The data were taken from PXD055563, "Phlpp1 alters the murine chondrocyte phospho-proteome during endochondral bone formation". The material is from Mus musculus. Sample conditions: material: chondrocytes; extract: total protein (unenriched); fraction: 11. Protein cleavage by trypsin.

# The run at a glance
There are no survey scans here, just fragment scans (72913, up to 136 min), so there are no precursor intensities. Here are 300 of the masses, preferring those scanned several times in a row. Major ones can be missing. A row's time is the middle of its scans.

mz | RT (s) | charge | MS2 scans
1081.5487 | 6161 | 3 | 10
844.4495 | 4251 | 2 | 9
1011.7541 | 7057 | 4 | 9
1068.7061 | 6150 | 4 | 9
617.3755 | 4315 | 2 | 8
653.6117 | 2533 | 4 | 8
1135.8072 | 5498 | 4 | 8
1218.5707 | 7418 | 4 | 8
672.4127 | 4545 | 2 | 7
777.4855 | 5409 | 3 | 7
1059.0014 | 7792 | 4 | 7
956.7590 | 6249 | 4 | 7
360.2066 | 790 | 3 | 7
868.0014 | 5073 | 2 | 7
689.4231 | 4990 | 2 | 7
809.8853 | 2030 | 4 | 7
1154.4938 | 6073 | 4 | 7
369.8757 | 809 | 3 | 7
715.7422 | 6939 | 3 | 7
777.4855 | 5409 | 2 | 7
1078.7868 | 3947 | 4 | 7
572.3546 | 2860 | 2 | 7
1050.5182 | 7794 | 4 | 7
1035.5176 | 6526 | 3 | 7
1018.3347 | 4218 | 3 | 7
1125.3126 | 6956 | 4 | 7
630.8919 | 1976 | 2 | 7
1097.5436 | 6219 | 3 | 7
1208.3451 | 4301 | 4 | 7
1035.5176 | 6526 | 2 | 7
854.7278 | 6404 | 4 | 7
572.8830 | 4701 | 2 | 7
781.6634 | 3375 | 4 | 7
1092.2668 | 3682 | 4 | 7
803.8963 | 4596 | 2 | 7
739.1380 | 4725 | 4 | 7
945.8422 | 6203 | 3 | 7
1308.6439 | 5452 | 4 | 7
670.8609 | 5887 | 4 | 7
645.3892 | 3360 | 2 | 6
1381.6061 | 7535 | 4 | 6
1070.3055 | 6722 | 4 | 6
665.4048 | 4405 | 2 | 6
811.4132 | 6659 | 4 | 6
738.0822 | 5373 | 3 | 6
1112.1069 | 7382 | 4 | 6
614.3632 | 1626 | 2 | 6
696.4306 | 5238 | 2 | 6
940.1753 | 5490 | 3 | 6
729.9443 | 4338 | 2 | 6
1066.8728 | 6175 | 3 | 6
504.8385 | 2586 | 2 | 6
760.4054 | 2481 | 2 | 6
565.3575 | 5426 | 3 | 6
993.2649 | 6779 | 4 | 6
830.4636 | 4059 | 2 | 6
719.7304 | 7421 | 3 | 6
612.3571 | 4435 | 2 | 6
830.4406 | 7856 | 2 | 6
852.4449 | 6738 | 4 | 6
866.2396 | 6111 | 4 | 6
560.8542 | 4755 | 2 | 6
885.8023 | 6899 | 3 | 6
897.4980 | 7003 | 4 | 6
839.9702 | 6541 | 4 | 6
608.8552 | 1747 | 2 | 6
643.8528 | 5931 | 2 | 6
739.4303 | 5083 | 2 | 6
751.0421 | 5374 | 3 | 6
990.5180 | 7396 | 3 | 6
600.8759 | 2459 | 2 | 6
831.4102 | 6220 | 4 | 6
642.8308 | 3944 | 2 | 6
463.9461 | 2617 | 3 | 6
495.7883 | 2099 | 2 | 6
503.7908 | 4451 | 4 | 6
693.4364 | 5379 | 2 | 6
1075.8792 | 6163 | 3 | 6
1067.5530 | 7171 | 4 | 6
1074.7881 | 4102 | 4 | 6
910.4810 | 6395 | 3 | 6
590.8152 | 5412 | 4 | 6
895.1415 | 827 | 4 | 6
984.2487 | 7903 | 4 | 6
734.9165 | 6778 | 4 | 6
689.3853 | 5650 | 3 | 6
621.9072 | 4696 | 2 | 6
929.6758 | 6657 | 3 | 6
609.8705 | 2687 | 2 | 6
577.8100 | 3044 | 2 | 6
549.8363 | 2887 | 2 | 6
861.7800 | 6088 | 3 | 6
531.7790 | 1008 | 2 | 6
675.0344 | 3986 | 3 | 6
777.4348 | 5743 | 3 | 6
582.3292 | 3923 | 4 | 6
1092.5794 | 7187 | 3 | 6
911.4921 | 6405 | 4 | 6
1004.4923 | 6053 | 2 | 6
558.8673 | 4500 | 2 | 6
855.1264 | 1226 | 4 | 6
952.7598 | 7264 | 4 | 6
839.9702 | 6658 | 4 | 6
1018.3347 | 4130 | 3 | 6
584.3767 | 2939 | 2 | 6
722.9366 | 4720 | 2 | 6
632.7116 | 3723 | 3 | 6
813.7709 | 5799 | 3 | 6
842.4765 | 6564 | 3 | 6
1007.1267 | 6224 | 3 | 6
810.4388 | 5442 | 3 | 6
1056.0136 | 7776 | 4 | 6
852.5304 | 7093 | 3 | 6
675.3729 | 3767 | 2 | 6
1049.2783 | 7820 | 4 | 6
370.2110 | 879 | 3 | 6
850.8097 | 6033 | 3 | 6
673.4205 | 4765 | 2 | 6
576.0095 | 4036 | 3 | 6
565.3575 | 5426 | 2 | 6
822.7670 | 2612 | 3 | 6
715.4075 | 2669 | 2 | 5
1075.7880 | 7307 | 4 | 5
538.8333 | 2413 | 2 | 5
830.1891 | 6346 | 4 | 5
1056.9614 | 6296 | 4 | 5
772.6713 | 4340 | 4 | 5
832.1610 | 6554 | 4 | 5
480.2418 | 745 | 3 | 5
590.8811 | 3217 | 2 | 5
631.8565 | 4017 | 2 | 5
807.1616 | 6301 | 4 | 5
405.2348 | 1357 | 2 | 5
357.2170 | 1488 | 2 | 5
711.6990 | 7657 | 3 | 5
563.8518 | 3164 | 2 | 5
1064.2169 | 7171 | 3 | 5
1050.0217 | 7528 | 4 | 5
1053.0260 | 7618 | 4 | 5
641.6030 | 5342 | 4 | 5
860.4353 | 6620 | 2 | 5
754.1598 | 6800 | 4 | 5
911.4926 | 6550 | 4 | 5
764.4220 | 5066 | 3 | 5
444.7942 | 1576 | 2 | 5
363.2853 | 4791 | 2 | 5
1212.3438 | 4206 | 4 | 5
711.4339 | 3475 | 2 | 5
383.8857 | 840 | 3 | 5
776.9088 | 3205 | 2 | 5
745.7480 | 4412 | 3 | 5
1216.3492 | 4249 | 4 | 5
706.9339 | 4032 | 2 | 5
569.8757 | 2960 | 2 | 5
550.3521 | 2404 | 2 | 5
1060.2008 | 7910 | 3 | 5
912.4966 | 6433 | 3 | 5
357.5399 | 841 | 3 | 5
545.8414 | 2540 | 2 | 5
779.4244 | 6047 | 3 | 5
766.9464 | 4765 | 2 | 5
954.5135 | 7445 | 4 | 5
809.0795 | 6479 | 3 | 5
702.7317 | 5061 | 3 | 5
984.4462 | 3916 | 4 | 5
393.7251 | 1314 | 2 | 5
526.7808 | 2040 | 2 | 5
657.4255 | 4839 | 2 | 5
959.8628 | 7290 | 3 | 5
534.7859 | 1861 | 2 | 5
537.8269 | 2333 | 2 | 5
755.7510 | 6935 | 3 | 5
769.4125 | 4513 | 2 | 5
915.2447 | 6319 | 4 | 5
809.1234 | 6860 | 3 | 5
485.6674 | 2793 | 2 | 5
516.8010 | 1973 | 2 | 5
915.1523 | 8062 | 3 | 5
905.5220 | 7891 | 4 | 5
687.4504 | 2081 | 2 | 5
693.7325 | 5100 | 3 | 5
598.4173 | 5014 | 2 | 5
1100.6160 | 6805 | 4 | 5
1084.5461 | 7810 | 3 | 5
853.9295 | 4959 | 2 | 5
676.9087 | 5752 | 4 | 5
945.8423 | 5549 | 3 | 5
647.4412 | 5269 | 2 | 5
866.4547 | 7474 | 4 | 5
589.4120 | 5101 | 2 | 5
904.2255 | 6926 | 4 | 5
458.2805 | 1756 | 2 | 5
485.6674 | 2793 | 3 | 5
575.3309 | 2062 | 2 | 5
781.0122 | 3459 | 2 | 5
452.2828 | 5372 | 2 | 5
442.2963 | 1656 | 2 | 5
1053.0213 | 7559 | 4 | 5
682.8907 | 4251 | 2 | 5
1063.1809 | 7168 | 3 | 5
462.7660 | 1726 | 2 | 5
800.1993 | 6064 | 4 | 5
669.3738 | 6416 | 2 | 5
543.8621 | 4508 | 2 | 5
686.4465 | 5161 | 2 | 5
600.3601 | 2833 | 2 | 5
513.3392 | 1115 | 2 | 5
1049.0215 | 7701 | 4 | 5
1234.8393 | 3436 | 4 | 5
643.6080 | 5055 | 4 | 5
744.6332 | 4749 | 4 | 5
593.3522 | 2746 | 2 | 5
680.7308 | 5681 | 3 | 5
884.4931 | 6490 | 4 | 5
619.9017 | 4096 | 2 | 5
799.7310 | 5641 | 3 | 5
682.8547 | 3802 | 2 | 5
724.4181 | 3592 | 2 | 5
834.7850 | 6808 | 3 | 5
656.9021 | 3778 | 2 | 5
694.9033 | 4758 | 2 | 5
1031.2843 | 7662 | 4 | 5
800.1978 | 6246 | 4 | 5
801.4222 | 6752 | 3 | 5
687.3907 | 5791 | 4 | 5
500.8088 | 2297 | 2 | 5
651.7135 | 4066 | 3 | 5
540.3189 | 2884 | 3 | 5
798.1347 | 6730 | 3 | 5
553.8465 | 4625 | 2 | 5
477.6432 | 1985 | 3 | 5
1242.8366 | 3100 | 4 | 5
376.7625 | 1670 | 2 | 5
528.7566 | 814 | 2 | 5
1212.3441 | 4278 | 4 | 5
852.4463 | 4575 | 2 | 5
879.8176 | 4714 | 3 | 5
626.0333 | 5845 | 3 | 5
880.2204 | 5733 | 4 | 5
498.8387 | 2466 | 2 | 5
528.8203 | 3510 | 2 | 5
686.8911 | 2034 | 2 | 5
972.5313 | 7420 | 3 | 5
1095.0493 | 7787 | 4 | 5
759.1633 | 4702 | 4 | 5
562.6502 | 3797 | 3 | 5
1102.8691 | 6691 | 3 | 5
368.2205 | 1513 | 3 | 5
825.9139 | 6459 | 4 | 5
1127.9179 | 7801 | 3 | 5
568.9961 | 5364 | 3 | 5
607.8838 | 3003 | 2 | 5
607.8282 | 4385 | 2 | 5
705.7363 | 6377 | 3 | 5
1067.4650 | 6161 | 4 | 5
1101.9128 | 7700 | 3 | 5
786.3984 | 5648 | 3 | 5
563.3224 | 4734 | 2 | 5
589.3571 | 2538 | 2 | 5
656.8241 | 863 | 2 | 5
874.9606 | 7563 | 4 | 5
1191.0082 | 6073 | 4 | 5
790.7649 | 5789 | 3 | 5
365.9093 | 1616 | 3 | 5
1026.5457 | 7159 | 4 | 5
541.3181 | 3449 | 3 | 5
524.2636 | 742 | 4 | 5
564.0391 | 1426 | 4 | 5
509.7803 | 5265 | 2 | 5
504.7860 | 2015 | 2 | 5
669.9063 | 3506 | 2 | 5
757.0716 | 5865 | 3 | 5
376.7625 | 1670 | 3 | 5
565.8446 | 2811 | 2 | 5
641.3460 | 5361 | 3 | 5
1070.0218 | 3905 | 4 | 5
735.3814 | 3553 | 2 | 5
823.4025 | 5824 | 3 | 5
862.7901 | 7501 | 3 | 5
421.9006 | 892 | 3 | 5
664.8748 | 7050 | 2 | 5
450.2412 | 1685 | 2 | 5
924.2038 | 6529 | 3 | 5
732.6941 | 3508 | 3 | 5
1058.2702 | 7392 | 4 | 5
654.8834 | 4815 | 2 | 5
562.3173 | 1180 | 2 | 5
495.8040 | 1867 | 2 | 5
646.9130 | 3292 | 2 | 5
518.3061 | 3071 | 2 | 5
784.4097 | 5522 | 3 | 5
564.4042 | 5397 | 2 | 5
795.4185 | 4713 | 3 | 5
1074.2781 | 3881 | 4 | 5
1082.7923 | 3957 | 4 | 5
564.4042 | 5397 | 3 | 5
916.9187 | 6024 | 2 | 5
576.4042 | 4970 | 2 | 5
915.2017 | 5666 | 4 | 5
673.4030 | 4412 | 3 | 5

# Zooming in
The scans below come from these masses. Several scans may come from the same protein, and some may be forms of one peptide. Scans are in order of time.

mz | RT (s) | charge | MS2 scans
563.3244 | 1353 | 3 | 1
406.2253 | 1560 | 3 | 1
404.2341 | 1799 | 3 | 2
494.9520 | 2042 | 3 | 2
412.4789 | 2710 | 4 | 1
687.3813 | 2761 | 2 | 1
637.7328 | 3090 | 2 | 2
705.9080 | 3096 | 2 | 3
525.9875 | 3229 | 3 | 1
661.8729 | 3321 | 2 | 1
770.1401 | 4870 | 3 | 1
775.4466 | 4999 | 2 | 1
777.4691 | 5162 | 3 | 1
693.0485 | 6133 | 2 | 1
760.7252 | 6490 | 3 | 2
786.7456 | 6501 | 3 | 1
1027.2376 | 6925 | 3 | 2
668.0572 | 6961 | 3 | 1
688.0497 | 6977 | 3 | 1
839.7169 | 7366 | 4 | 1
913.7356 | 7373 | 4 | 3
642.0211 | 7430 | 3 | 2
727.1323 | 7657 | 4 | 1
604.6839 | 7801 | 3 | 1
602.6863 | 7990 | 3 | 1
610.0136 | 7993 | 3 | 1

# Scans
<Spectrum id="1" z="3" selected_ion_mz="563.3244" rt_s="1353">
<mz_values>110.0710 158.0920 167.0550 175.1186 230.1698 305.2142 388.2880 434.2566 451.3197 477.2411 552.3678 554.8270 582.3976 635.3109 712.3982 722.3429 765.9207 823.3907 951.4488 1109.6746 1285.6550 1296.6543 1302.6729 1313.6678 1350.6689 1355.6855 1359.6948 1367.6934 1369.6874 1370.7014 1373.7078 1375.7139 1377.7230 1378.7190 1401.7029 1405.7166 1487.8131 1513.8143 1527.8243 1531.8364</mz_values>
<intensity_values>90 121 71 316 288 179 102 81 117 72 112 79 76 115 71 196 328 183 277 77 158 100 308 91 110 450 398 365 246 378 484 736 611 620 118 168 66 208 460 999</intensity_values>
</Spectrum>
Ion assignments: 175.12 is y(1); 477.24 is y(4); 635.31 is y(6); 722.34 is y(7); 823.39 is y(8); 951.45 is y(9); 158.09 is y(1)-17; 305.21 is whole tag
First choice: [+304.2071]-K[+304.2071]QTSGTSNTR
Confidence: probable
Source protein: MKIAA3013 protein (Scaf11, Q6ZPE9)

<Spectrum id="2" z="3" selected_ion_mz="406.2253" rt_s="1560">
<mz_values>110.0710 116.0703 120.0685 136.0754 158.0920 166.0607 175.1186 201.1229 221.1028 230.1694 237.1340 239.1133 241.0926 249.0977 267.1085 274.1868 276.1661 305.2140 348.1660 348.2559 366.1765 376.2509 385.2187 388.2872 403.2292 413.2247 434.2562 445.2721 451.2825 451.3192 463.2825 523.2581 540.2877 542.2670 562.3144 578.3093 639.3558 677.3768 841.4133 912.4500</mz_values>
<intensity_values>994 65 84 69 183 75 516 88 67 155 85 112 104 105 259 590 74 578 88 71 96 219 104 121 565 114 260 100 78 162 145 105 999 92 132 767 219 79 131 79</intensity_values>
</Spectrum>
Ion assignments: 175.12 is y(1); 276.17 is y(2); 413.22 is y(3); 542.27 is y(4); 434.26 is b(1); 562.31 is b(2); 158.09 is y(1)-17; 110.07 is immonium H; 305.21 is whole tag
First choice: [+304.2071]-EQLEHTR
Confidence: confident
Source protein: Chromodomain-helicase-DNA-binding protein 1 (Chd1, P40201) (or a close relative)

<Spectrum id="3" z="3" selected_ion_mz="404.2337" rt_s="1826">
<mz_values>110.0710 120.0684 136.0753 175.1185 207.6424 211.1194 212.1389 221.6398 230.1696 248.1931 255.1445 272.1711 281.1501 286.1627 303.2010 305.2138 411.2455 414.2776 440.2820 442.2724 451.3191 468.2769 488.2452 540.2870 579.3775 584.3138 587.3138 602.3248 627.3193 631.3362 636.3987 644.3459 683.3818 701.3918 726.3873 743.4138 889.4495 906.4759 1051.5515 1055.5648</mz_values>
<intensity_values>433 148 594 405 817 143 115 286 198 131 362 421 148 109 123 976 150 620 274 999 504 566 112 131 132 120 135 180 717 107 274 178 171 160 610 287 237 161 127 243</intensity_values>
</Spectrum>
Ion assignments: 175.12 is y(1); 272.17 is y(2); 644.35 is y(5); 743.41 is y(6); 468.28 is b(1); 255.14 is y(2)-17; 411.25 is y(3)-17; 540.29 is y(4)-17; 627.32 is y(5)-17; 726.39 is y(6)-17; 440.28 is a(1); 136.08 is immonium Y; 305.21 is whole tag
First choice: [+304.2071]-YVSERPR
Confidence: confident
Source protein: Brefeldin A-inhibited guanine nucleotide-exchange protein 2 (Arfgef2, A2A5R2)

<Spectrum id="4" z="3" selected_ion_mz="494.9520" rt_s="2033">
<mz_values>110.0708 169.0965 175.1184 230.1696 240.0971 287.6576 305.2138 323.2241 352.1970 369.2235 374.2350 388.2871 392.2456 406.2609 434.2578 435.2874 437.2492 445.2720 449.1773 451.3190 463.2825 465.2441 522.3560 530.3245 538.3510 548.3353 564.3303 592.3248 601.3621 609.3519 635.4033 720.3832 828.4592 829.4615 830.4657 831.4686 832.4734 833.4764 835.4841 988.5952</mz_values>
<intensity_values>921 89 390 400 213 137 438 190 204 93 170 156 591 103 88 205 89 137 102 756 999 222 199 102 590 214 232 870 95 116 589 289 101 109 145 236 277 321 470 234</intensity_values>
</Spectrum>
Ion assignments: 451.32 is y(1); 538.35 is y(2); 635.40 is y(3); 392.25 is b(1); 463.28 is b(2); 592.32 is b(3); 720.38 is b(4); 445.27 is b(2)-18; 435.29 is a(2); 564.33 is a(3); 305.21 is whole tag
First choice: [+304.2071]-SAEQQPSK[+304.2071]
Confidence: confident
Source protein: MKIAA3013 protein (Scaf11, Q6ZPE9)

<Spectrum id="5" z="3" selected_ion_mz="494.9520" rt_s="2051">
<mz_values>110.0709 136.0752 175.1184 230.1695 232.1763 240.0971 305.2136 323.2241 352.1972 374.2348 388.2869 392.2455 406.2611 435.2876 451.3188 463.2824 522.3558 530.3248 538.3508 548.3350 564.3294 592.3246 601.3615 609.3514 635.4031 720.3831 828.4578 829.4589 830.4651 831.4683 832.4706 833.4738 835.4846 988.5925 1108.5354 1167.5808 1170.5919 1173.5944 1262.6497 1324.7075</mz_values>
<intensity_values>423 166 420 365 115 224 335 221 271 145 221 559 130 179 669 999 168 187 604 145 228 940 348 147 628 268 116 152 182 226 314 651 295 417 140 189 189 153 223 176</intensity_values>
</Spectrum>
Same precursor as scan 4 and at about the same time. Shared peaks include scan 4's b(1), b(2), b(3), b(4), y(1), y(2) and y(3).
Ion assignments: 451.32 is y(1); 538.35 is y(2); 635.40 is y(3); 392.25 is b(1); 463.28 is b(2); 592.32 is b(3); 720.38 is b(4); 435.29 is a(2); 564.33 is a(3); 305.21 is whole tag
First choice: [+304.2071]-SAEQQPSK[+304.2071]
Confidence: confident
Source protein: MKIAA3013 protein (Scaf11, Q6ZPE9)

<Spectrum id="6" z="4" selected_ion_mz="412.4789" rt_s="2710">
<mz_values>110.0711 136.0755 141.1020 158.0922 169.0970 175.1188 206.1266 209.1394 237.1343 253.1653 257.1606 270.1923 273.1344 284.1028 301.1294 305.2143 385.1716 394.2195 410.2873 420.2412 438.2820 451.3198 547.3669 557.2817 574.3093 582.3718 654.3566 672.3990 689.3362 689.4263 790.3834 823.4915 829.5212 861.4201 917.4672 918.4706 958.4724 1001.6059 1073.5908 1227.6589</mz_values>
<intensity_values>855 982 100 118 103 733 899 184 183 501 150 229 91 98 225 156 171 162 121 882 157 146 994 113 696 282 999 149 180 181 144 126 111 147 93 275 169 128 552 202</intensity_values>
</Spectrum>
Ion assignments: 175.12 is y(1); 206.13 is y(3)^2+; 574.31 is y(4); 689.34 is y(5); 790.38 is y(6); 861.42 is y(7); 958.47 is y(8); 1227.66 is y(10); 420.24 is b(1); 689.43 is b(3); 1073.59 is b(7); 158.09 is y(1)-17; 257.16 is y(2)-17; 394.22 is y(3)-17; 557.28 is y(4)-17; 672.40 is b(3)-17; 141.10 is int. PA-28; 169.10 is int. PA; 209.14 is int. HV-28; 237.13 is int. HV; 270.19 is int. LR; 273.13 is int. YH-28; 301.13 is int. YH; 385.17 is int. PATD; 438.28 is int. LRPA; 110.07 is immonium H; 136.08 is immonium Y; 305.21 is whole tag
First choice: [+304.2071]-DLRPATDYHVR
Confidence: confident
Source protein: Fibronectin type III domain-containing protein 3B (Fndc3b, Q6NWW9)

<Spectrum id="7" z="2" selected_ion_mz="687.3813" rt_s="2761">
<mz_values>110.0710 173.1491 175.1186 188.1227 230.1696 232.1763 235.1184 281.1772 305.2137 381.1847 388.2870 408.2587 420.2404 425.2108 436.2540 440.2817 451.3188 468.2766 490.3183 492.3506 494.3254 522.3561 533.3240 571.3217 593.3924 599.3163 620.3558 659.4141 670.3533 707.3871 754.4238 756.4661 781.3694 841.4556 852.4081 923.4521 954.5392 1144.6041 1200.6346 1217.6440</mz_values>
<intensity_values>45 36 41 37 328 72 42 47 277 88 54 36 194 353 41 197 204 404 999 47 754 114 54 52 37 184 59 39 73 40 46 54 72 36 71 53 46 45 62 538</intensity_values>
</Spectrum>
Ion assignments: 451.32 is y(1); 522.36 is y(2); 593.39 is y(3); 436.25 is b(1); 781.37 is b(4); 852.41 is b(5); 923.45 is b(6); 408.26 is a(1); 305.21 is whole tag
First choice: [+304.2071]-MSEEAAK[+304.2071]
Confidence: probable
Source protein: Serine/threonine-protein kinase Nek1 (Nek1, P51954)
Likely also present: [+304.2071]-DLSSSEK[+304.2071] [z=2] - 533.32 is b(2); 620.36 is b(3); 707.39 is b(4); 754.42 is y(4); 841.46 is y(5); 954.54 is y(6)

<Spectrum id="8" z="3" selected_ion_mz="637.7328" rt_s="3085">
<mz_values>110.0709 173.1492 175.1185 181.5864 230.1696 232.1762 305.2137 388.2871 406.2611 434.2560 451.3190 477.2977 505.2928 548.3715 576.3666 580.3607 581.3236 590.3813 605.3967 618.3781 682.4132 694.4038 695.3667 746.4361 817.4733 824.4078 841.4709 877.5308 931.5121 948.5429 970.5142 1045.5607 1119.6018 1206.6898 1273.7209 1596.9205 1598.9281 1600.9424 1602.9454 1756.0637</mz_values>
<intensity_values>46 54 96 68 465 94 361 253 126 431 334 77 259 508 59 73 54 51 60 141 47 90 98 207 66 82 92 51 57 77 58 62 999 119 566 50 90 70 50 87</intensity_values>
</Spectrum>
Ion assignments: 451.32 is y(1); 548.37 is y(2); 434.26 is b(1); 505.29 is b(2); 618.38 is b(3); 746.44 is b(4); 817.47 is b(5); 931.51 is b(6); 682.41 is b(7)^2+; 406.26 is a(1); 477.30 is a(2); 590.38 is a(3); 305.21 is whole tag
First choice: [+304.2071]-EAIQANK[+304.2071]PK[+304.2071]
Confidence: confident
Source protein: U3 small nucleolar RNA-associated protein 14 homolog A (Utp14a, Q640M1)

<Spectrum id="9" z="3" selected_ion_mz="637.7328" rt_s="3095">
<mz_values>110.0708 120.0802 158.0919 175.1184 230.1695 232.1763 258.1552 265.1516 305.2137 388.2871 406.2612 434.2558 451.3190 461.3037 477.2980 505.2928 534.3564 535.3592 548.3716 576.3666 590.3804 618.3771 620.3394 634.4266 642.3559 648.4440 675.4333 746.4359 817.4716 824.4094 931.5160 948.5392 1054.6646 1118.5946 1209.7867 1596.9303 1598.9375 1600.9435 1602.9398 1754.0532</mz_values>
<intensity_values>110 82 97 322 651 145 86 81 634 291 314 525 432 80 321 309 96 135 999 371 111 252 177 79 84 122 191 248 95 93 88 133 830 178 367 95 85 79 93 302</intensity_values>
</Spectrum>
The same precursor as scan 8 and at about the same time. The peaks in common include scan 8's b(1), b(2), b(3), b(4), b(5), b(6), y(1) and y(2).
Ion assignments: 451.32 is y(1); 548.37 is y(2); 434.26 is b(1); 505.29 is b(2); 618.38 is b(3); 746.44 is b(4); 817.47 is b(5); 931.52 is b(6); 406.26 is a(1); 477.30 is a(2); 590.38 is a(3); 305.21 is whole tag
First choice: [+304.2071]-EAIQANK[+304.2071]PK[+304.2071]
Confidence: confident
Source protein: U3 small nucleolar RNA-associated protein 14 homolog A (Utp14a, Q640M1)

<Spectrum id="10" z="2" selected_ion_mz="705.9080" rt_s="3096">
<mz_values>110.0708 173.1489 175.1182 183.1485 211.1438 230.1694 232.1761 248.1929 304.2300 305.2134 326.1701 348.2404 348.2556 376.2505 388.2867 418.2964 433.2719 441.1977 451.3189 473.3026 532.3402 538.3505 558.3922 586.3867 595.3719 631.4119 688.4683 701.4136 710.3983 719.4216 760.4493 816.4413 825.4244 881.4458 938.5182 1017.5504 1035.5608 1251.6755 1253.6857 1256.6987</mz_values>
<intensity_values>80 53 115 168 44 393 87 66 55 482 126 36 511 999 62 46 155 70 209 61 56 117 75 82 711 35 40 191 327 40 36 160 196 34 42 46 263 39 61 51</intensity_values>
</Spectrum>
Ion assignments: 451.32 is y(1); 538.35 is y(2); 595.37 is y(3); 710.40 is y(4); 825.42 is y(5); 1035.56 is y(7); 376.25 is b(1); 473.30 is b(2); 586.39 is b(3); 701.41 is b(4); 816.44 is b(5); 1017.55 is y(7)-18; 348.26 is a(1); 558.39 is a(3); 183.15 is int. PI-28; 211.14 is int. PI; 326.17 is int. PID; 441.20 is int. PIDN[+0.9840]; 305.21 is whole tag
First choice: [+304.2071]-APIDN[+0.9840]GSK[+304.2071]
Confidence: confident
Source protein: Fibronectin type III domain-containing protein 3B (Fndc3b, Q6NWW9)

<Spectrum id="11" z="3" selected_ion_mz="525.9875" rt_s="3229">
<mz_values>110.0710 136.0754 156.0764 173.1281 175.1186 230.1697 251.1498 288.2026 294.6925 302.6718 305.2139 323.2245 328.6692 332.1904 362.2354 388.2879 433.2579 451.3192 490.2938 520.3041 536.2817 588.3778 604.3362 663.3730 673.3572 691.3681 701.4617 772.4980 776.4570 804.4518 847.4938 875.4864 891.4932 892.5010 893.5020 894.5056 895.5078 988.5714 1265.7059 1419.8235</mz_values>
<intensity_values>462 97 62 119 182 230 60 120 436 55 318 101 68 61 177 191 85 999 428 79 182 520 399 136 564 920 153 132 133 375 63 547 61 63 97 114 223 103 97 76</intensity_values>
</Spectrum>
Ion assignments: 451.32 is y(1); 588.38 is y(2); 294.69 is y(2)^2+; 701.46 is y(3); 772.50 is y(4); 362.24 is b(1); 490.29 is b(2); 604.34 is b(3); 691.37 is b(4); 804.45 is b(5); 875.49 is b(6); 988.57 is b(7); 673.36 is b(4)-18; 663.37 is a(4); 776.46 is a(5); 847.49 is a(6); 251.15 is int. LH; 110.07 is immonium H; 305.21 is whole tag
First choice: [+304.2071]-GQNSLALHK[+304.2071]
Confidence: confident
Source protein: Ras-related protein Ral-A (Rala, P63321)

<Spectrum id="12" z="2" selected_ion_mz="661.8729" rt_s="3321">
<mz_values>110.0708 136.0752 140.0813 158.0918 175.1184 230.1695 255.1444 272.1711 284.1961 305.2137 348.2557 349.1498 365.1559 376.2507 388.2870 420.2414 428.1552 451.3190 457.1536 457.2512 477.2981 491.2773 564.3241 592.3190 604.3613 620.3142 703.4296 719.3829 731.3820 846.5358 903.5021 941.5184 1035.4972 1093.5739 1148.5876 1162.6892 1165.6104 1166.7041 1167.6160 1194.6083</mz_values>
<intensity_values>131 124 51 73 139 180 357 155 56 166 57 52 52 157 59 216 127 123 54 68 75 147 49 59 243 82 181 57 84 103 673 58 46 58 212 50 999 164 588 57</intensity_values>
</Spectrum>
Ion assignments: 175.12 is y(1); 272.17 is y(2); 457.25 is y(4); 620.31 is y(5); 719.38 is y(6); 903.50 is y(8); 420.24 is b(1); 491.28 is b(2); 604.36 is b(3); 703.43 is b(4); 158.09 is y(1)-17; 255.14 is y(2)-17; 284.20 is int. AIV; 349.15 is int. YGQ; 136.08 is immonium Y; 305.21 is whole tag
First choice: [+304.2071]-DAIVYGQPR
Confidence: confident
Source protein: Serine palmitoyltransferase 2 (Sptlc2, P97363)

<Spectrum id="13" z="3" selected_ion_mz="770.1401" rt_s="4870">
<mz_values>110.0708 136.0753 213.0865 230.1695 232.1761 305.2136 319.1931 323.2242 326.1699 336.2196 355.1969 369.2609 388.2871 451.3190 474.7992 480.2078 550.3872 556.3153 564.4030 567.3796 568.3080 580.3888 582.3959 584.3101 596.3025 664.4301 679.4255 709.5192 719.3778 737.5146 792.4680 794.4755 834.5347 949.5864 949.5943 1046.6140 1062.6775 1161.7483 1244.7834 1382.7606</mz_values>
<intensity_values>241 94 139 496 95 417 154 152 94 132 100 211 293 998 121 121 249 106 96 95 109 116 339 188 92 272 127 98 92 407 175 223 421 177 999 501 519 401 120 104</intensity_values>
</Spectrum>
Ion assignments: 451.32 is y(1); 550.39 is y(2); 664.43 is y(3); 834.53 is y(5); 1046.61 is y(7); 737.51 is b(1); 369.26 is b(1)^2+; 949.59 is b(3); 1062.68 is b(4); 1161.75 is b(5); 1244.78 is b(6)-18; 709.52 is a(1); 213.09 is int. PD; 326.17 is int. PDI; 596.30 is int. PN[+0.9840]GLNV; 305.21 is whole tag
First choice: [+304.2071]-K[+304.2071]PDIVTPN[+0.9840]GLNVK[+304.2071]
Confidence: confident
Source protein: Glycogen [starch] synthase, muscle (Gys1, Q9Z1E4)

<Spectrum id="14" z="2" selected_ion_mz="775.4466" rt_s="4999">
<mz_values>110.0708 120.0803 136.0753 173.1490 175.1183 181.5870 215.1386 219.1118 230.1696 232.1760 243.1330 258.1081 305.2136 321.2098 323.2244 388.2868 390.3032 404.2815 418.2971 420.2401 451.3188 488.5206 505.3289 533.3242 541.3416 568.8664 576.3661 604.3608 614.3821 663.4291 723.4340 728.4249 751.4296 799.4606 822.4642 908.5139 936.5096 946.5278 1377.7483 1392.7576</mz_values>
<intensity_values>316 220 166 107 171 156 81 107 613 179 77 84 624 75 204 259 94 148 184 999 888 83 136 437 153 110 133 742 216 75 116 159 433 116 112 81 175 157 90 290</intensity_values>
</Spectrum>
Ion assignments: 451.32 is y(1); 614.38 is y(2); 728.42 is y(3); 799.46 is y(4); 946.53 is y(5); 420.24 is b(1); 533.32 is b(2); 604.36 is b(3); 751.43 is b(4); 822.46 is b(5); 936.51 is b(6); 505.33 is a(2); 576.37 is a(3); 723.43 is a(4); 908.51 is a(6); 219.11 is int. AF; 120.08 is immonium F; 136.08 is immonium Y; 305.21 is whole tag
First choice: [+304.2071]-DLAFANYK[+304.2071]
Confidence: confident
Source protein: Conserved oligomeric Golgi complex subunit 8 (Cog8, Q9JJA2)

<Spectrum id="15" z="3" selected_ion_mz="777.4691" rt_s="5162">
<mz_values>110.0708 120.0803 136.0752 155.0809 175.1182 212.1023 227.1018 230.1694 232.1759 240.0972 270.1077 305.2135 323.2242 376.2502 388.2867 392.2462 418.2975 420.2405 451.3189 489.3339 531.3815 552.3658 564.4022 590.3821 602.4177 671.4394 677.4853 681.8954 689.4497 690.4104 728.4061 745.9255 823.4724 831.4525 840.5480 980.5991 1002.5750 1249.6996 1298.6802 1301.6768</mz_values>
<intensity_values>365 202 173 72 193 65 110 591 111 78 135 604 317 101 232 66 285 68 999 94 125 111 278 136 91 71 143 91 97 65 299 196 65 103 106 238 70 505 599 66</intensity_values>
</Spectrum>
Ion assignments: 451.32 is y(1); 564.40 is y(2); 677.49 is y(3); 840.55 is y(4); 980.60 is b(3); 1249.70 is b(6); 681.90 is b(7)^2+; 745.93 is b(8)^2+; 270.11 is int. PGD; 136.08 is immonium Y; 305.21 is whole tag
First choice: [+304.2071]-NK[+304.2071]EPGDIQYLIK[+304.2071]
Confidence: confident
Source protein: Chromodomain-helicase-DNA-binding protein 1 (Chd1, P40201)

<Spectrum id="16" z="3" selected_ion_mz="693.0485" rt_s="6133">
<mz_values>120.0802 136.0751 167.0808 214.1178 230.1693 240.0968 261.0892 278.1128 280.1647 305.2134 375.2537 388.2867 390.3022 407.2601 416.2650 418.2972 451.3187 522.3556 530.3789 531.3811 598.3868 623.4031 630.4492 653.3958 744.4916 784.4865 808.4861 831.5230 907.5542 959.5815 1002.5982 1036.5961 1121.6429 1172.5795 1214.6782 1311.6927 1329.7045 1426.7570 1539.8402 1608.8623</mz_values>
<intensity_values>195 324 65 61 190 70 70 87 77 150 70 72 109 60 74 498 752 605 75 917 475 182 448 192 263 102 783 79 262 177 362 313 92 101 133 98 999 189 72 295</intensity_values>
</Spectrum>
Ion assignments: 451.32 is y(1); 522.36 is y(2); 653.40 is y(3); 418.30 is b(1); 531.38 is b(2); 808.49 is b(4); 907.55 is b(5); 1036.60 is b(6); 390.30 is a(1); 214.12 is int. NV; 261.09 is int. EM; 278.11 is int. YN; 136.08 is immonium Y; 305.21 is whole tag
First choice: [+304.2071]-LLYNVEMEQMAK[+304.2071]
Confidence: confident
Source protein: Brefeldin A-inhibited guanine nucleotide-exchange protein 2 (Arfgef2, A2A5R2)
Likely also present: [+304.2071]-ILVNSQYTASVFK[+304.2071] [z=3] - 598.39 is y(2); 630.45 is b(3); 744.49 is b(4); 784.49 is y(4); 831.52 is b(5); 959.58 is b(6)

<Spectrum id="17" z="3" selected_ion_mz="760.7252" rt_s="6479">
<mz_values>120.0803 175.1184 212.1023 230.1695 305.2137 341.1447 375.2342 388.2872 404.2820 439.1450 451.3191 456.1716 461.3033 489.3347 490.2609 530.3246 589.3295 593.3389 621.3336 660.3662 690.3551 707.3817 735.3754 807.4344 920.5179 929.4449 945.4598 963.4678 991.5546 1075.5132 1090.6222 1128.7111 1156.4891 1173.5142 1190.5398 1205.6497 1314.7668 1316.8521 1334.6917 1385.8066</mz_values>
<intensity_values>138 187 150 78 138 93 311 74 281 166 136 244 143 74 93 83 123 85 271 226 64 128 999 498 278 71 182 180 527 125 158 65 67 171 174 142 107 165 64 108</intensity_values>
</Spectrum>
Ion assignments: 175.12 is y(1); 375.23 is y(3); 490.26 is y(4); 589.33 is y(5); 660.37 is y(6); 807.43 is y(7); 920.52 is y(8); 991.55 is y(9); 1090.62 is y(10); 1205.65 is y(11); 1334.69 is y(12); 404.28 is b(1); 461.30 is b(2); 621.33 is b(3); 735.38 is b(4); 1075.51 is b(7); 1190.54 is b(8); 929.44 is b(6)-17; 1173.51 is b(8)-17; 593.34 is a(3); 707.38 is a(4); 212.10 is int. NP; 341.14 is int. PNE; 456.17 is int. PNED; 120.08 is immonium F; 305.21 is whole tag
First choice: [+304.2071]-VGC[+57.0215]NPNEDVAIFAVDSLR
Confidence: confident
Source protein: Brefeldin A-inhibited guanine nucleotide-exchange protein 2 (Arfgef2, A2A5R2) (or a close relative)

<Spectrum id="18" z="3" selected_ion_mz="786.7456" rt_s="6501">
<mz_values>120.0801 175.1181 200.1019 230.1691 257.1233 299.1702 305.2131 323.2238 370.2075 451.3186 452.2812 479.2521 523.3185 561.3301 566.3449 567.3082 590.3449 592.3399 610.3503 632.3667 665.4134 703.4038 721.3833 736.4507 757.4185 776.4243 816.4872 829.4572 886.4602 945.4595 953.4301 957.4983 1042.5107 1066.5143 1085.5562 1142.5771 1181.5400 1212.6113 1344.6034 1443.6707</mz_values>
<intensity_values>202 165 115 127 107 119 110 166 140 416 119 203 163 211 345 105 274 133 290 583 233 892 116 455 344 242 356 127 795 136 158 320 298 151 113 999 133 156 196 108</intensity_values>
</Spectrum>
Ion assignments: 175.12 is y(1); 953.43 is y(8); 1066.51 is y(9); 1181.54 is y(10); 1344.60 is y(11); 1443.67 is y(12); 561.33 is b(3); 632.37 is b(4); 703.40 is b(5); 816.49 is b(6); 120.08 is immonium F; 305.21 is whole tag
First choice: [+304.2071]-GAQAAIVVYDITNEESFAR
Confidence: confident
Source protein: Ras-related protein Rab-5A (Rab5a, Q9CQD1)
Likely also present: [+304.2071]-FASFEAQGALANIAVDK[+304.2071] [z=3] - 451.32 is y(1); 523.32 is b(2); 566.34 is y(2); 610.35 is b(3); 665.41 is y(3); 736.45 is y(4); 757.42 is b(4); 886.46 is b(5); 957.50 is b(6); 1085.56 is b(7); 1142.58 is b(8)

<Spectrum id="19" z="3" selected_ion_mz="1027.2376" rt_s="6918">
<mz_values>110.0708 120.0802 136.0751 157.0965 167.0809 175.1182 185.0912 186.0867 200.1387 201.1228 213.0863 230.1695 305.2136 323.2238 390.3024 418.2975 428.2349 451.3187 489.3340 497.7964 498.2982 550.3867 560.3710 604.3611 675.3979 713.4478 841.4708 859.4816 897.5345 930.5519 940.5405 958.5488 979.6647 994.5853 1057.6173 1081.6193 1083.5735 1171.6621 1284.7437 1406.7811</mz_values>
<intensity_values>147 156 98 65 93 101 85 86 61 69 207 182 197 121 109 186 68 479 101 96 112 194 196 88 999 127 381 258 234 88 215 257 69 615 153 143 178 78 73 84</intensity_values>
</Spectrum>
Ion assignments: 451.32 is y(1); 550.39 is y(2); 713.45 is y(3); 897.53 is y(5); 994.59 is y(6); 497.80 is y(6)^2+; 1081.62 is y(7); 1406.78 is y(10); 418.30 is b(1); 489.33 is b(2); 560.37 is b(3); 675.40 is b(4); 859.48 is b(6); 958.55 is b(7); 1057.62 is b(8); 1171.66 is b(9); 1284.74 is b(10); 841.47 is b(6)-18; 940.54 is b(7)-18; 390.30 is a(1); 930.55 is a(7); 157.10 is int. PS-28; 167.08 is int. PS-18; 185.09 is int. PS; 186.09 is int. GQ; 201.12 is int. IS; 213.09 is int. DP; 120.08 is immonium F; 136.08 is immonium Y; 305.21 is whole tag; 498.30 is y(6)^2+ iso1
First choice: [+304.2071]-LAADPSVVNLGQGFPDISPPSYVK[+304.2071]
Confidence: confident
Source protein: Kynurenine--oxoglutarate transaminase 3 (Kyat3, Q71RI9)

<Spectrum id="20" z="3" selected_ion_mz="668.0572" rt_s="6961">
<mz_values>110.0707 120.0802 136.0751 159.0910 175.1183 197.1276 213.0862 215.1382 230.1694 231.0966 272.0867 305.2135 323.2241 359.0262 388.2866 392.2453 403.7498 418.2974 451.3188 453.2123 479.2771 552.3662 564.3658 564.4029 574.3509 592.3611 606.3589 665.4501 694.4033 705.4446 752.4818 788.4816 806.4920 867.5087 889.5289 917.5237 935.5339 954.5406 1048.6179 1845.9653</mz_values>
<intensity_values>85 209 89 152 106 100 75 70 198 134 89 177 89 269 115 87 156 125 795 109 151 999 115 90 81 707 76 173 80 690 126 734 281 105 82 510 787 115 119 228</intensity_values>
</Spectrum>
Ion assignments: 451.32 is y(1); 552.37 is y(2); 665.45 is y(3); 752.48 is y(4); 867.51 is y(5); 954.54 is y(6); 392.25 is b(1); 479.28 is b(2); 592.36 is b(3); 705.44 is b(4); 806.49 is b(5); 935.53 is b(6); 1048.62 is b(7); 574.35 is b(3)-18; 788.48 is b(5)-18; 917.52 is b(6)-18; 564.37 is a(3); 197.13 is int. LT-18; 213.09 is int. TE-18; 215.14 is int. LT; 231.10 is int. TE; 305.21 is whole tag
First choice: [+304.2071]-SSLLTELSDSLTK[+304.2071]
Confidence: confident
Source protein: Protein UXT (Uxt, Q9WTZ0)

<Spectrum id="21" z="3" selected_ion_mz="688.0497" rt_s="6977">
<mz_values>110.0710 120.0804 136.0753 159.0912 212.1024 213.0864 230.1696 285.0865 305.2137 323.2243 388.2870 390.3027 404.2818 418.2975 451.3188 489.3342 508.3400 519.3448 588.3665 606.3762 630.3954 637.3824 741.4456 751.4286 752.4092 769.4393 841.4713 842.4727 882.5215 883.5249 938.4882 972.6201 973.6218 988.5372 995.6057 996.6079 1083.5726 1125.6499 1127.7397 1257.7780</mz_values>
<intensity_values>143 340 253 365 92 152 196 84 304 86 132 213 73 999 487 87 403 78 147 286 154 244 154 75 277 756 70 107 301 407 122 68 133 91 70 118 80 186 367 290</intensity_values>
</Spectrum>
Ion assignments: 451.32 is y(1); 508.34 is y(2); 637.38 is y(3); 752.41 is y(4); 938.49 is y(5); 418.30 is b(1); 519.34 is b(2); 606.38 is b(3); 769.44 is b(4); 882.52 is b(5); 995.61 is b(6); 588.37 is b(3)-18; 751.43 is b(4)-18; 390.30 is a(1); 741.45 is a(4); 136.08 is immonium Y; 159.09 is immonium W; 305.21 is whole tag
First choice: [+304.2071]-ITSYLLEWDEGK[+304.2071]
Confidence: confident
Source protein: Fibronectin type III domain-containing protein 3B (Fndc3b, Q6NWW9)

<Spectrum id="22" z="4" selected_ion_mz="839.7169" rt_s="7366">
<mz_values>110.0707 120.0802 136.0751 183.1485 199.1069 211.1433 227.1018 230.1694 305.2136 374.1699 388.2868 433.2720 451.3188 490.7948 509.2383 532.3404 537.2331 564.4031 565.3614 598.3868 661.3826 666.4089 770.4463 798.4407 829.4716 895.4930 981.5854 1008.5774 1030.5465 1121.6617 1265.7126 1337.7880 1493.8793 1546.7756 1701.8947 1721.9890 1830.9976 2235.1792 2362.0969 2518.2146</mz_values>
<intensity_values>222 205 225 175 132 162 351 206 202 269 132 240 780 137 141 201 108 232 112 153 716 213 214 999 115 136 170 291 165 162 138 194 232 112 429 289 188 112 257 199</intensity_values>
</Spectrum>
Ion assignments: 451.32 is y(1); 564.40 is y(2); 1701.89 is y(12); 2235.18 is y(17); 433.27 is b(1); 532.34 is b(2); 661.38 is b(3); 798.44 is b(4); 895.49 is b(5); 1008.58 is b(6); 1121.66 is b(7); 1265.71 is b(9); 770.45 is a(4); 183.15 is int. PL-28; 211.14 is int. PL; 110.07 is immonium H; 136.08 is immonium Y; 305.21 is whole tag
First choice: [+304.2071]-QVEHPLLSGLLYPGLQALDEEYLK[+304.2071] with a sodium ion in place of a proton (+21.982 Da); the site is not settled
Confidence: possible
Source protein: Tyrosine--tRNA ligase, cytoplasmic (Yars1, Q91WQ3), if the peptide is right

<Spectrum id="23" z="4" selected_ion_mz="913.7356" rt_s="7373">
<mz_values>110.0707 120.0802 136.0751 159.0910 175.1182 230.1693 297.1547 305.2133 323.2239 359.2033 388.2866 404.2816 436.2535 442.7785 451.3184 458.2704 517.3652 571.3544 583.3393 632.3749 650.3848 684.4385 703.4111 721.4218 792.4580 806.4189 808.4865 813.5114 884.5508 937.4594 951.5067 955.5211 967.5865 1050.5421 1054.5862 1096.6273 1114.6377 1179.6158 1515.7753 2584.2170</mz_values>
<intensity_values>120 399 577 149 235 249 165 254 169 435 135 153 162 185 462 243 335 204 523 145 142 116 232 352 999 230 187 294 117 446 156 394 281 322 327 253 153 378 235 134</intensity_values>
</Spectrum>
Ion assignments: 175.12 is y(1); 359.20 is y(3); 458.27 is y(4); 571.35 is y(5); 684.44 is y(6); 1515.78 is y(14); 436.25 is b(1); 650.38 is b(3); 721.42 is b(4); 792.46 is b(5); 955.52 is b(6); 1054.59 is b(7); 632.37 is b(3)-18; 703.41 is b(4)-18; 110.07 is immonium H; 120.08 is immonium F; 136.08 is immonium Y; 305.21 is whole tag
First choice: [+304.2071]-MITAAYVPLPTYHNLFPDSMTATQLLVPSR
Confidence: probable
Source protein: RNA-binding protein 39 (Rbm39, Q8VH51)

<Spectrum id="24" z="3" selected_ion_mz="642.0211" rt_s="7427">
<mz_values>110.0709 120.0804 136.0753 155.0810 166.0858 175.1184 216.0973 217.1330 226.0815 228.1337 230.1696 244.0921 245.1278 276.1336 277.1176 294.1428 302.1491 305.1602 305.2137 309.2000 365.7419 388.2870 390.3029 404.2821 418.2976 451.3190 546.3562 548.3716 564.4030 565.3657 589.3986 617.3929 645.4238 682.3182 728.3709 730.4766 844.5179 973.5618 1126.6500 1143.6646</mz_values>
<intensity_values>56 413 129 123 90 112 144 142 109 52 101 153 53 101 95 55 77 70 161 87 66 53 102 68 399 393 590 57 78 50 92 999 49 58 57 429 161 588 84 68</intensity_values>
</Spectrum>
Ion assignments: 166.09 is y(1); 294.14 is y(2); 682.32 is y(6); 418.30 is b(1); 546.36 is b(2); 617.39 is b(3); 730.48 is b(4); 844.52 is b(5); 973.56 is b(6); 1143.66 is b(8); 276.13 is y(2)-18; 277.12 is y(2)-17; 1126.65 is b(8)-17; 390.30 is a(1); 589.40 is a(3); 155.08 is int. GP; 216.10 is int. SQ; 217.13 is int. PF-28; 226.08 is int. NE-18; 228.13 is int. IN; 244.09 is int. NE; 245.13 is int. PF; 302.15 is int. GPF; 120.08 is immonium F; 305.21 is whole tag
First choice: [+304.2071]-IQAINEIGVGPFSQF
Confidence: confident
Source protein: Fibronectin type III domain-containing protein 3B (Fndc3b, Q6NWW9)

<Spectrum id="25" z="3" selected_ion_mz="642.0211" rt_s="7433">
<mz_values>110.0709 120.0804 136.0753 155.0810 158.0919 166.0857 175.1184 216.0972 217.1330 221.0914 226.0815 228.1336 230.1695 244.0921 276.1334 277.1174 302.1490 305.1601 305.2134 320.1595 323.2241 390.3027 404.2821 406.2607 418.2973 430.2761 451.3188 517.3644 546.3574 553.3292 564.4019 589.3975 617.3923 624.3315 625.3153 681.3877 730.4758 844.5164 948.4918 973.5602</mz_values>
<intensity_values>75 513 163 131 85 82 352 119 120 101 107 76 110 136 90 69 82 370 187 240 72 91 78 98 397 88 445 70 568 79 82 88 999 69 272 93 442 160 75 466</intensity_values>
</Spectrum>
The same precursor as scan 24 and at about the same time. Recurring here: that scan's b(1), b(2), b(3), b(4), b(5), b(6) and y(1).
Ion assignments: 166.09 is y(1); 418.30 is b(1); 546.36 is b(2); 617.39 is b(3); 730.48 is b(4); 844.52 is b(5); 973.56 is b(6); 276.13 is y(2)-18; 277.12 is y(2)-17; 390.30 is a(1); 589.40 is a(3); 155.08 is int. GP; 216.10 is int. SQ; 226.08 is int. NE-18; 228.13 is int. IN; 244.09 is int. NE; 302.15 is int. GPF; 120.08 is immonium F; 305.21 is whole tag
First choice: [+304.2071]-IQAINEIGVGPFSQF
Confidence: confident
Source protein: Fibronectin type III domain-containing protein 3B (Fndc3b, Q6NWW9)

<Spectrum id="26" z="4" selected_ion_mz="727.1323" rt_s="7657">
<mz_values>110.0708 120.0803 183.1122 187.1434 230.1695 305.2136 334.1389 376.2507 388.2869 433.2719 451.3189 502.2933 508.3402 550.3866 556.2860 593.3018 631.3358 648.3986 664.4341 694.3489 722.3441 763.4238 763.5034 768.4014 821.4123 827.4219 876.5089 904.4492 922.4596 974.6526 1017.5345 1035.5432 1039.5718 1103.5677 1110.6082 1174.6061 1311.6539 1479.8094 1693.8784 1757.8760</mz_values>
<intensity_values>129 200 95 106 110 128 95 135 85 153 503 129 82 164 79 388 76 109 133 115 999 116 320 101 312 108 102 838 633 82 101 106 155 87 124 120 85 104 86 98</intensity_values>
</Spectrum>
Ion assignments: 451.32 is y(1); 827.42 is y(4); 1103.57 is y(6); 1174.61 is y(7); 1311.65 is y(8); 1757.88 is y(12); 376.25 is b(1); 433.27 is b(2); 593.30 is b(3); 722.34 is b(4); 821.41 is b(5); 922.46 is b(6); 1035.54 is b(7); 648.40 is y(3)-64; 763.42 is y(4)-64; 876.51 is y(5)-64; 1039.57 is y(6)-64; 1110.61 is y(7)-64; 1693.88 is y(12)-64; 904.45 is b(6)-18; 1017.53 is b(7)-18; 694.35 is a(4); 334.14 is int. FAD; 110.07 is immonium H; 120.08 is immonium F; 305.21 is whole tag
First choice: [+304.2071]-AGC[+57.0215]EVTILFADLHAYLDNM[+15.9949]K[+304.2071]
Confidence: confident
Source protein: Tyrosine--tRNA ligase, cytoplasmic (Yars1, Q91WQ3)

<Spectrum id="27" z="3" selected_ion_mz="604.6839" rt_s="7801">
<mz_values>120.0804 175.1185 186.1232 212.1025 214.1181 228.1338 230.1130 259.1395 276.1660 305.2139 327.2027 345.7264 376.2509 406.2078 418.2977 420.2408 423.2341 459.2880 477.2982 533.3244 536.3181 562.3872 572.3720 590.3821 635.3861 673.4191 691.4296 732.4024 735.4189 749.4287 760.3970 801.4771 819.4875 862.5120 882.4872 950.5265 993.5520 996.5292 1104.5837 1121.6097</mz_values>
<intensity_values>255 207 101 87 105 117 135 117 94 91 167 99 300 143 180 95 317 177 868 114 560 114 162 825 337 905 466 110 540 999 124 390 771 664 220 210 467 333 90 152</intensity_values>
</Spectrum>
Ion assignments: 175.12 is y(1); 276.17 is y(2); 423.23 is y(3); 536.32 is y(4); 635.39 is y(5); 749.43 is y(6); 862.51 is y(7); 993.55 is y(8); 1121.61 is y(9); 376.25 is b(1); 477.30 is b(2); 590.38 is b(3); 691.43 is b(4); 819.49 is b(5); 950.53 is b(6); 259.14 is y(2)-17; 406.21 is y(3)-17; 732.40 is y(6)-17; 1104.58 is y(9)-17; 459.29 is b(2)-18; 572.37 is b(3)-18; 673.42 is b(4)-18; 801.48 is b(5)-18; 562.39 is a(3); 186.12 is int. NV-28; 212.10 is int. TQ-18; 214.12 is int. NV; 228.13 is int. LN; 230.11 is int. TQ; 327.20 is int. LNV; 120.08 is immonium F; 305.21 is whole tag
First choice: [+304.2071]-ATLTQMLNVIFTR
Confidence: confident
Source protein: Brefeldin A-inhibited guanine nucleotide-exchange protein 2 (Arfgef2, A2A5R2)

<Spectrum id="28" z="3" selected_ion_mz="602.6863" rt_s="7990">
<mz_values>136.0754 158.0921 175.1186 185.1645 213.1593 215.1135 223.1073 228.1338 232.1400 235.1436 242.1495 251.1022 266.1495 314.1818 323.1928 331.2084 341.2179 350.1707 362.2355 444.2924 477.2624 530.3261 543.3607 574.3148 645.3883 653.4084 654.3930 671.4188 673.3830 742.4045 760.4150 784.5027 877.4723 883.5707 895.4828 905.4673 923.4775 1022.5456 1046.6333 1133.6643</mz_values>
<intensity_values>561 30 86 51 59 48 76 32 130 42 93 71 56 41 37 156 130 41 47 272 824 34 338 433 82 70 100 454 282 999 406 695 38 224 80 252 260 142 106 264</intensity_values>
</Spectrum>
Ion assignments: 175.12 is y(1); 232.14 is y(2); 331.21 is y(3); 444.29 is y(4); 543.36 is y(5); 671.42 is y(6); 784.50 is y(7); 883.57 is y(8); 1046.63 is y(9); 1133.66 is y(10); 362.24 is b(1); 477.26 is b(2); 574.31 is b(3); 673.38 is b(4); 760.42 is b(5); 923.48 is b(6); 1022.55 is b(7); 158.09 is y(1)-17; 215.11 is y(2)-17; 314.18 is y(3)-17; 654.39 is y(6)-17; 742.40 is b(5)-18; 905.47 is b(6)-18; 645.39 is a(4); 895.48 is a(6); 185.16 is int. VL-28; 213.16 is int. VL; 223.11 is int. SY-28; 228.13 is int. QV; 242.15 is int. LQ; 251.10 is int. SY; 341.22 is int. VLQ; 350.17 is int. VSY; 136.08 is immonium Y
First choice: [+304.2071]-GDPVSYVLQVLVGR
Confidence: confident
Source protein: Fibronectin type III domain-containing protein 3B (Fndc3b, Q6NWW9)

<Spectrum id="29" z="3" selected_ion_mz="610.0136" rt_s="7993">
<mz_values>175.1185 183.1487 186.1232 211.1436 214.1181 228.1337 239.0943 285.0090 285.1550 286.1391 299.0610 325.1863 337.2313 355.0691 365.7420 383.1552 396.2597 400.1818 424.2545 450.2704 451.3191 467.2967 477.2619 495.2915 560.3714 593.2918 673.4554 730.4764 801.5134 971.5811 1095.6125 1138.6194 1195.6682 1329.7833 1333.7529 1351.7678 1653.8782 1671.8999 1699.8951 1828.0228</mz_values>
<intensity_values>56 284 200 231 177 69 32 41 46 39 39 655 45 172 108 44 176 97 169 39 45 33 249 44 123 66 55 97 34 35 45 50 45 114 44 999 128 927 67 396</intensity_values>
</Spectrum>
Ion assignments: 175.12 is y(1); 1329.78 is y(12); 1828.02 is p
First choice: [+304.2071]-GDPVSYVLQVLVGR + a sodium ion in place of a proton (+21.982 Da) (site open)
Confidence: unlikely
Source protein: Fibronectin type III domain-containing protein 3B (Fndc3b, Q6NWW9), if the peptide is right

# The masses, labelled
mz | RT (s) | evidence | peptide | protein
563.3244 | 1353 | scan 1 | [+304.2071]-K[+304.2071]QTSGTSNTR | Scaf11
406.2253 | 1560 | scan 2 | [+304.2071]-EQLEHTR | Chd1 (or a close relative)
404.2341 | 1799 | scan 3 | [+304.2071]-YVSERPR | Arfgef2
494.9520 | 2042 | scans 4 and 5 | [+304.2071]-SAEQQPSK[+304.2071] | Scaf11
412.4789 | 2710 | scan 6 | [+304.2071]-DLRPATDYHVR | Fndc3b
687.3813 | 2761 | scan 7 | [+304.2071]-MSEEAAK[+304.2071] | Nek1
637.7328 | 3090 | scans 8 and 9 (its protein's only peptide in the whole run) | [+304.2071]-EAIQANK[+304.2071]PK[+304.2071] | Utp14a (rests on one peptide)
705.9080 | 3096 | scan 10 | [+304.2071]-APIDN[+0.9840]GSK[+304.2071] | Fndc3b
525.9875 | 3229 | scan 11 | [+304.2071]-GQNSLALHK[+304.2071] | Rala
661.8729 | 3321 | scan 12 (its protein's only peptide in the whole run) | [+304.2071]-DAIVYGQPR | Sptlc2 (rests on one peptide)
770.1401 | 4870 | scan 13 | [+304.2071]-K[+304.2071]PDIVTPN[+0.9840]GLNVK[+304.2071] | Gys1
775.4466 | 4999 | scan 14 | [+304.2071]-DLAFANYK[+304.2071] | Cog8
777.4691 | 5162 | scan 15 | [+304.2071]-NK[+304.2071]EPGDIQYLIK[+304.2071] | Chd1
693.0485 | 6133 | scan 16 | [+304.2071]-LLYNVEMEQMAK[+304.2071] | Arfgef2
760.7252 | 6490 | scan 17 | [+304.2071]-VGC[+57.0215]NPNEDVAIFAVDSLR | Arfgef2 (or a close relative)
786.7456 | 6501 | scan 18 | [+304.2071]-GAQAAIVVYDITNEESFAR | Rab5a
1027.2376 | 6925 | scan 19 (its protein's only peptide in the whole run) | [+304.2071]-LAADPSVVNLGQGFPDISPPSYVK[+304.2071] | Kyat3 (rests on one peptide)
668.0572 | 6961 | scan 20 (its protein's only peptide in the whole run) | [+304.2071]-SSLLTELSDSLTK[+304.2071] | Uxt (rests on one peptide)
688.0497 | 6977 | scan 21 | [+304.2071]-ITSYLLEWDEGK[+304.2071] | Fndc3b
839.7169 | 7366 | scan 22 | [+304.2071]-QVEHPLLSGLLYPGLQALDEEYLK[+304.2071] with a sodium ion in place of a proton (+21.982 Da); the site is not settled (only a guess) | Yars1, if the peptide is right
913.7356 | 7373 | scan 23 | [+304.2071]-MITAAYVPLPTYHNLFPDSMTATQLLVPSR | Rbm39
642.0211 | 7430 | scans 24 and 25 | [+304.2071]-IQAINEIGVGPFSQF | Fndc3b
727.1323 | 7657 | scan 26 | [+304.2071]-AGC[+57.0215]EVTILFADLHAYLDNM[+15.9949]K[+304.2071] | Yars1
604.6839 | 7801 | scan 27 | [+304.2071]-ATLTQMLNVIFTR | Arfgef2
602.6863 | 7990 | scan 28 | [+304.2071]-GDPVSYVLQVLVGR | Fndc3b
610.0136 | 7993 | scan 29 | [+304.2071]-GDPVSYVLQVLVGR, carrying a sodium ion in place of a proton (+21.982 Da) at an undetermined site (only a guess) | Fndc3b, if the peptide is right

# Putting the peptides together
- Scans 1, 4 and 5: 2 peptides of MKIAA3013 protein (Scaf11, Q6ZPE9). These scans cover residues 324-333 and 1161-1168 of its 1461 residues.
- Scans 2 and 15: 2 peptides of Chromodomain-helicase-DNA-binding protein 1 (Chd1, P40201). These scans cover residues 308-319 and 1442-1448 of its 1711 residues. 1 of the peptides could also come from a close relative.
- Scans 3, 16, 17 and 27: 4 peptides of Brefeldin A-inhibited guanine nucleotide-exchange protein 2 (Arfgef2, A2A5R2). These scans cover residues 184-196, 861-872, 1152-1169 and 1307-1313 of its 1792 residues. 1 of the peptides could also come from a close relative.
- Scans 6, 10, 21, 24, 25 and 28: 5 peptides of Fibronectin type III domain-containing protein 3B (Fndc3b, Q6NWW9). These scans cover residues 347-357, 404-423, 938-952 and 1085-1098 of its 1207 residues. Scan 29 may belong here too.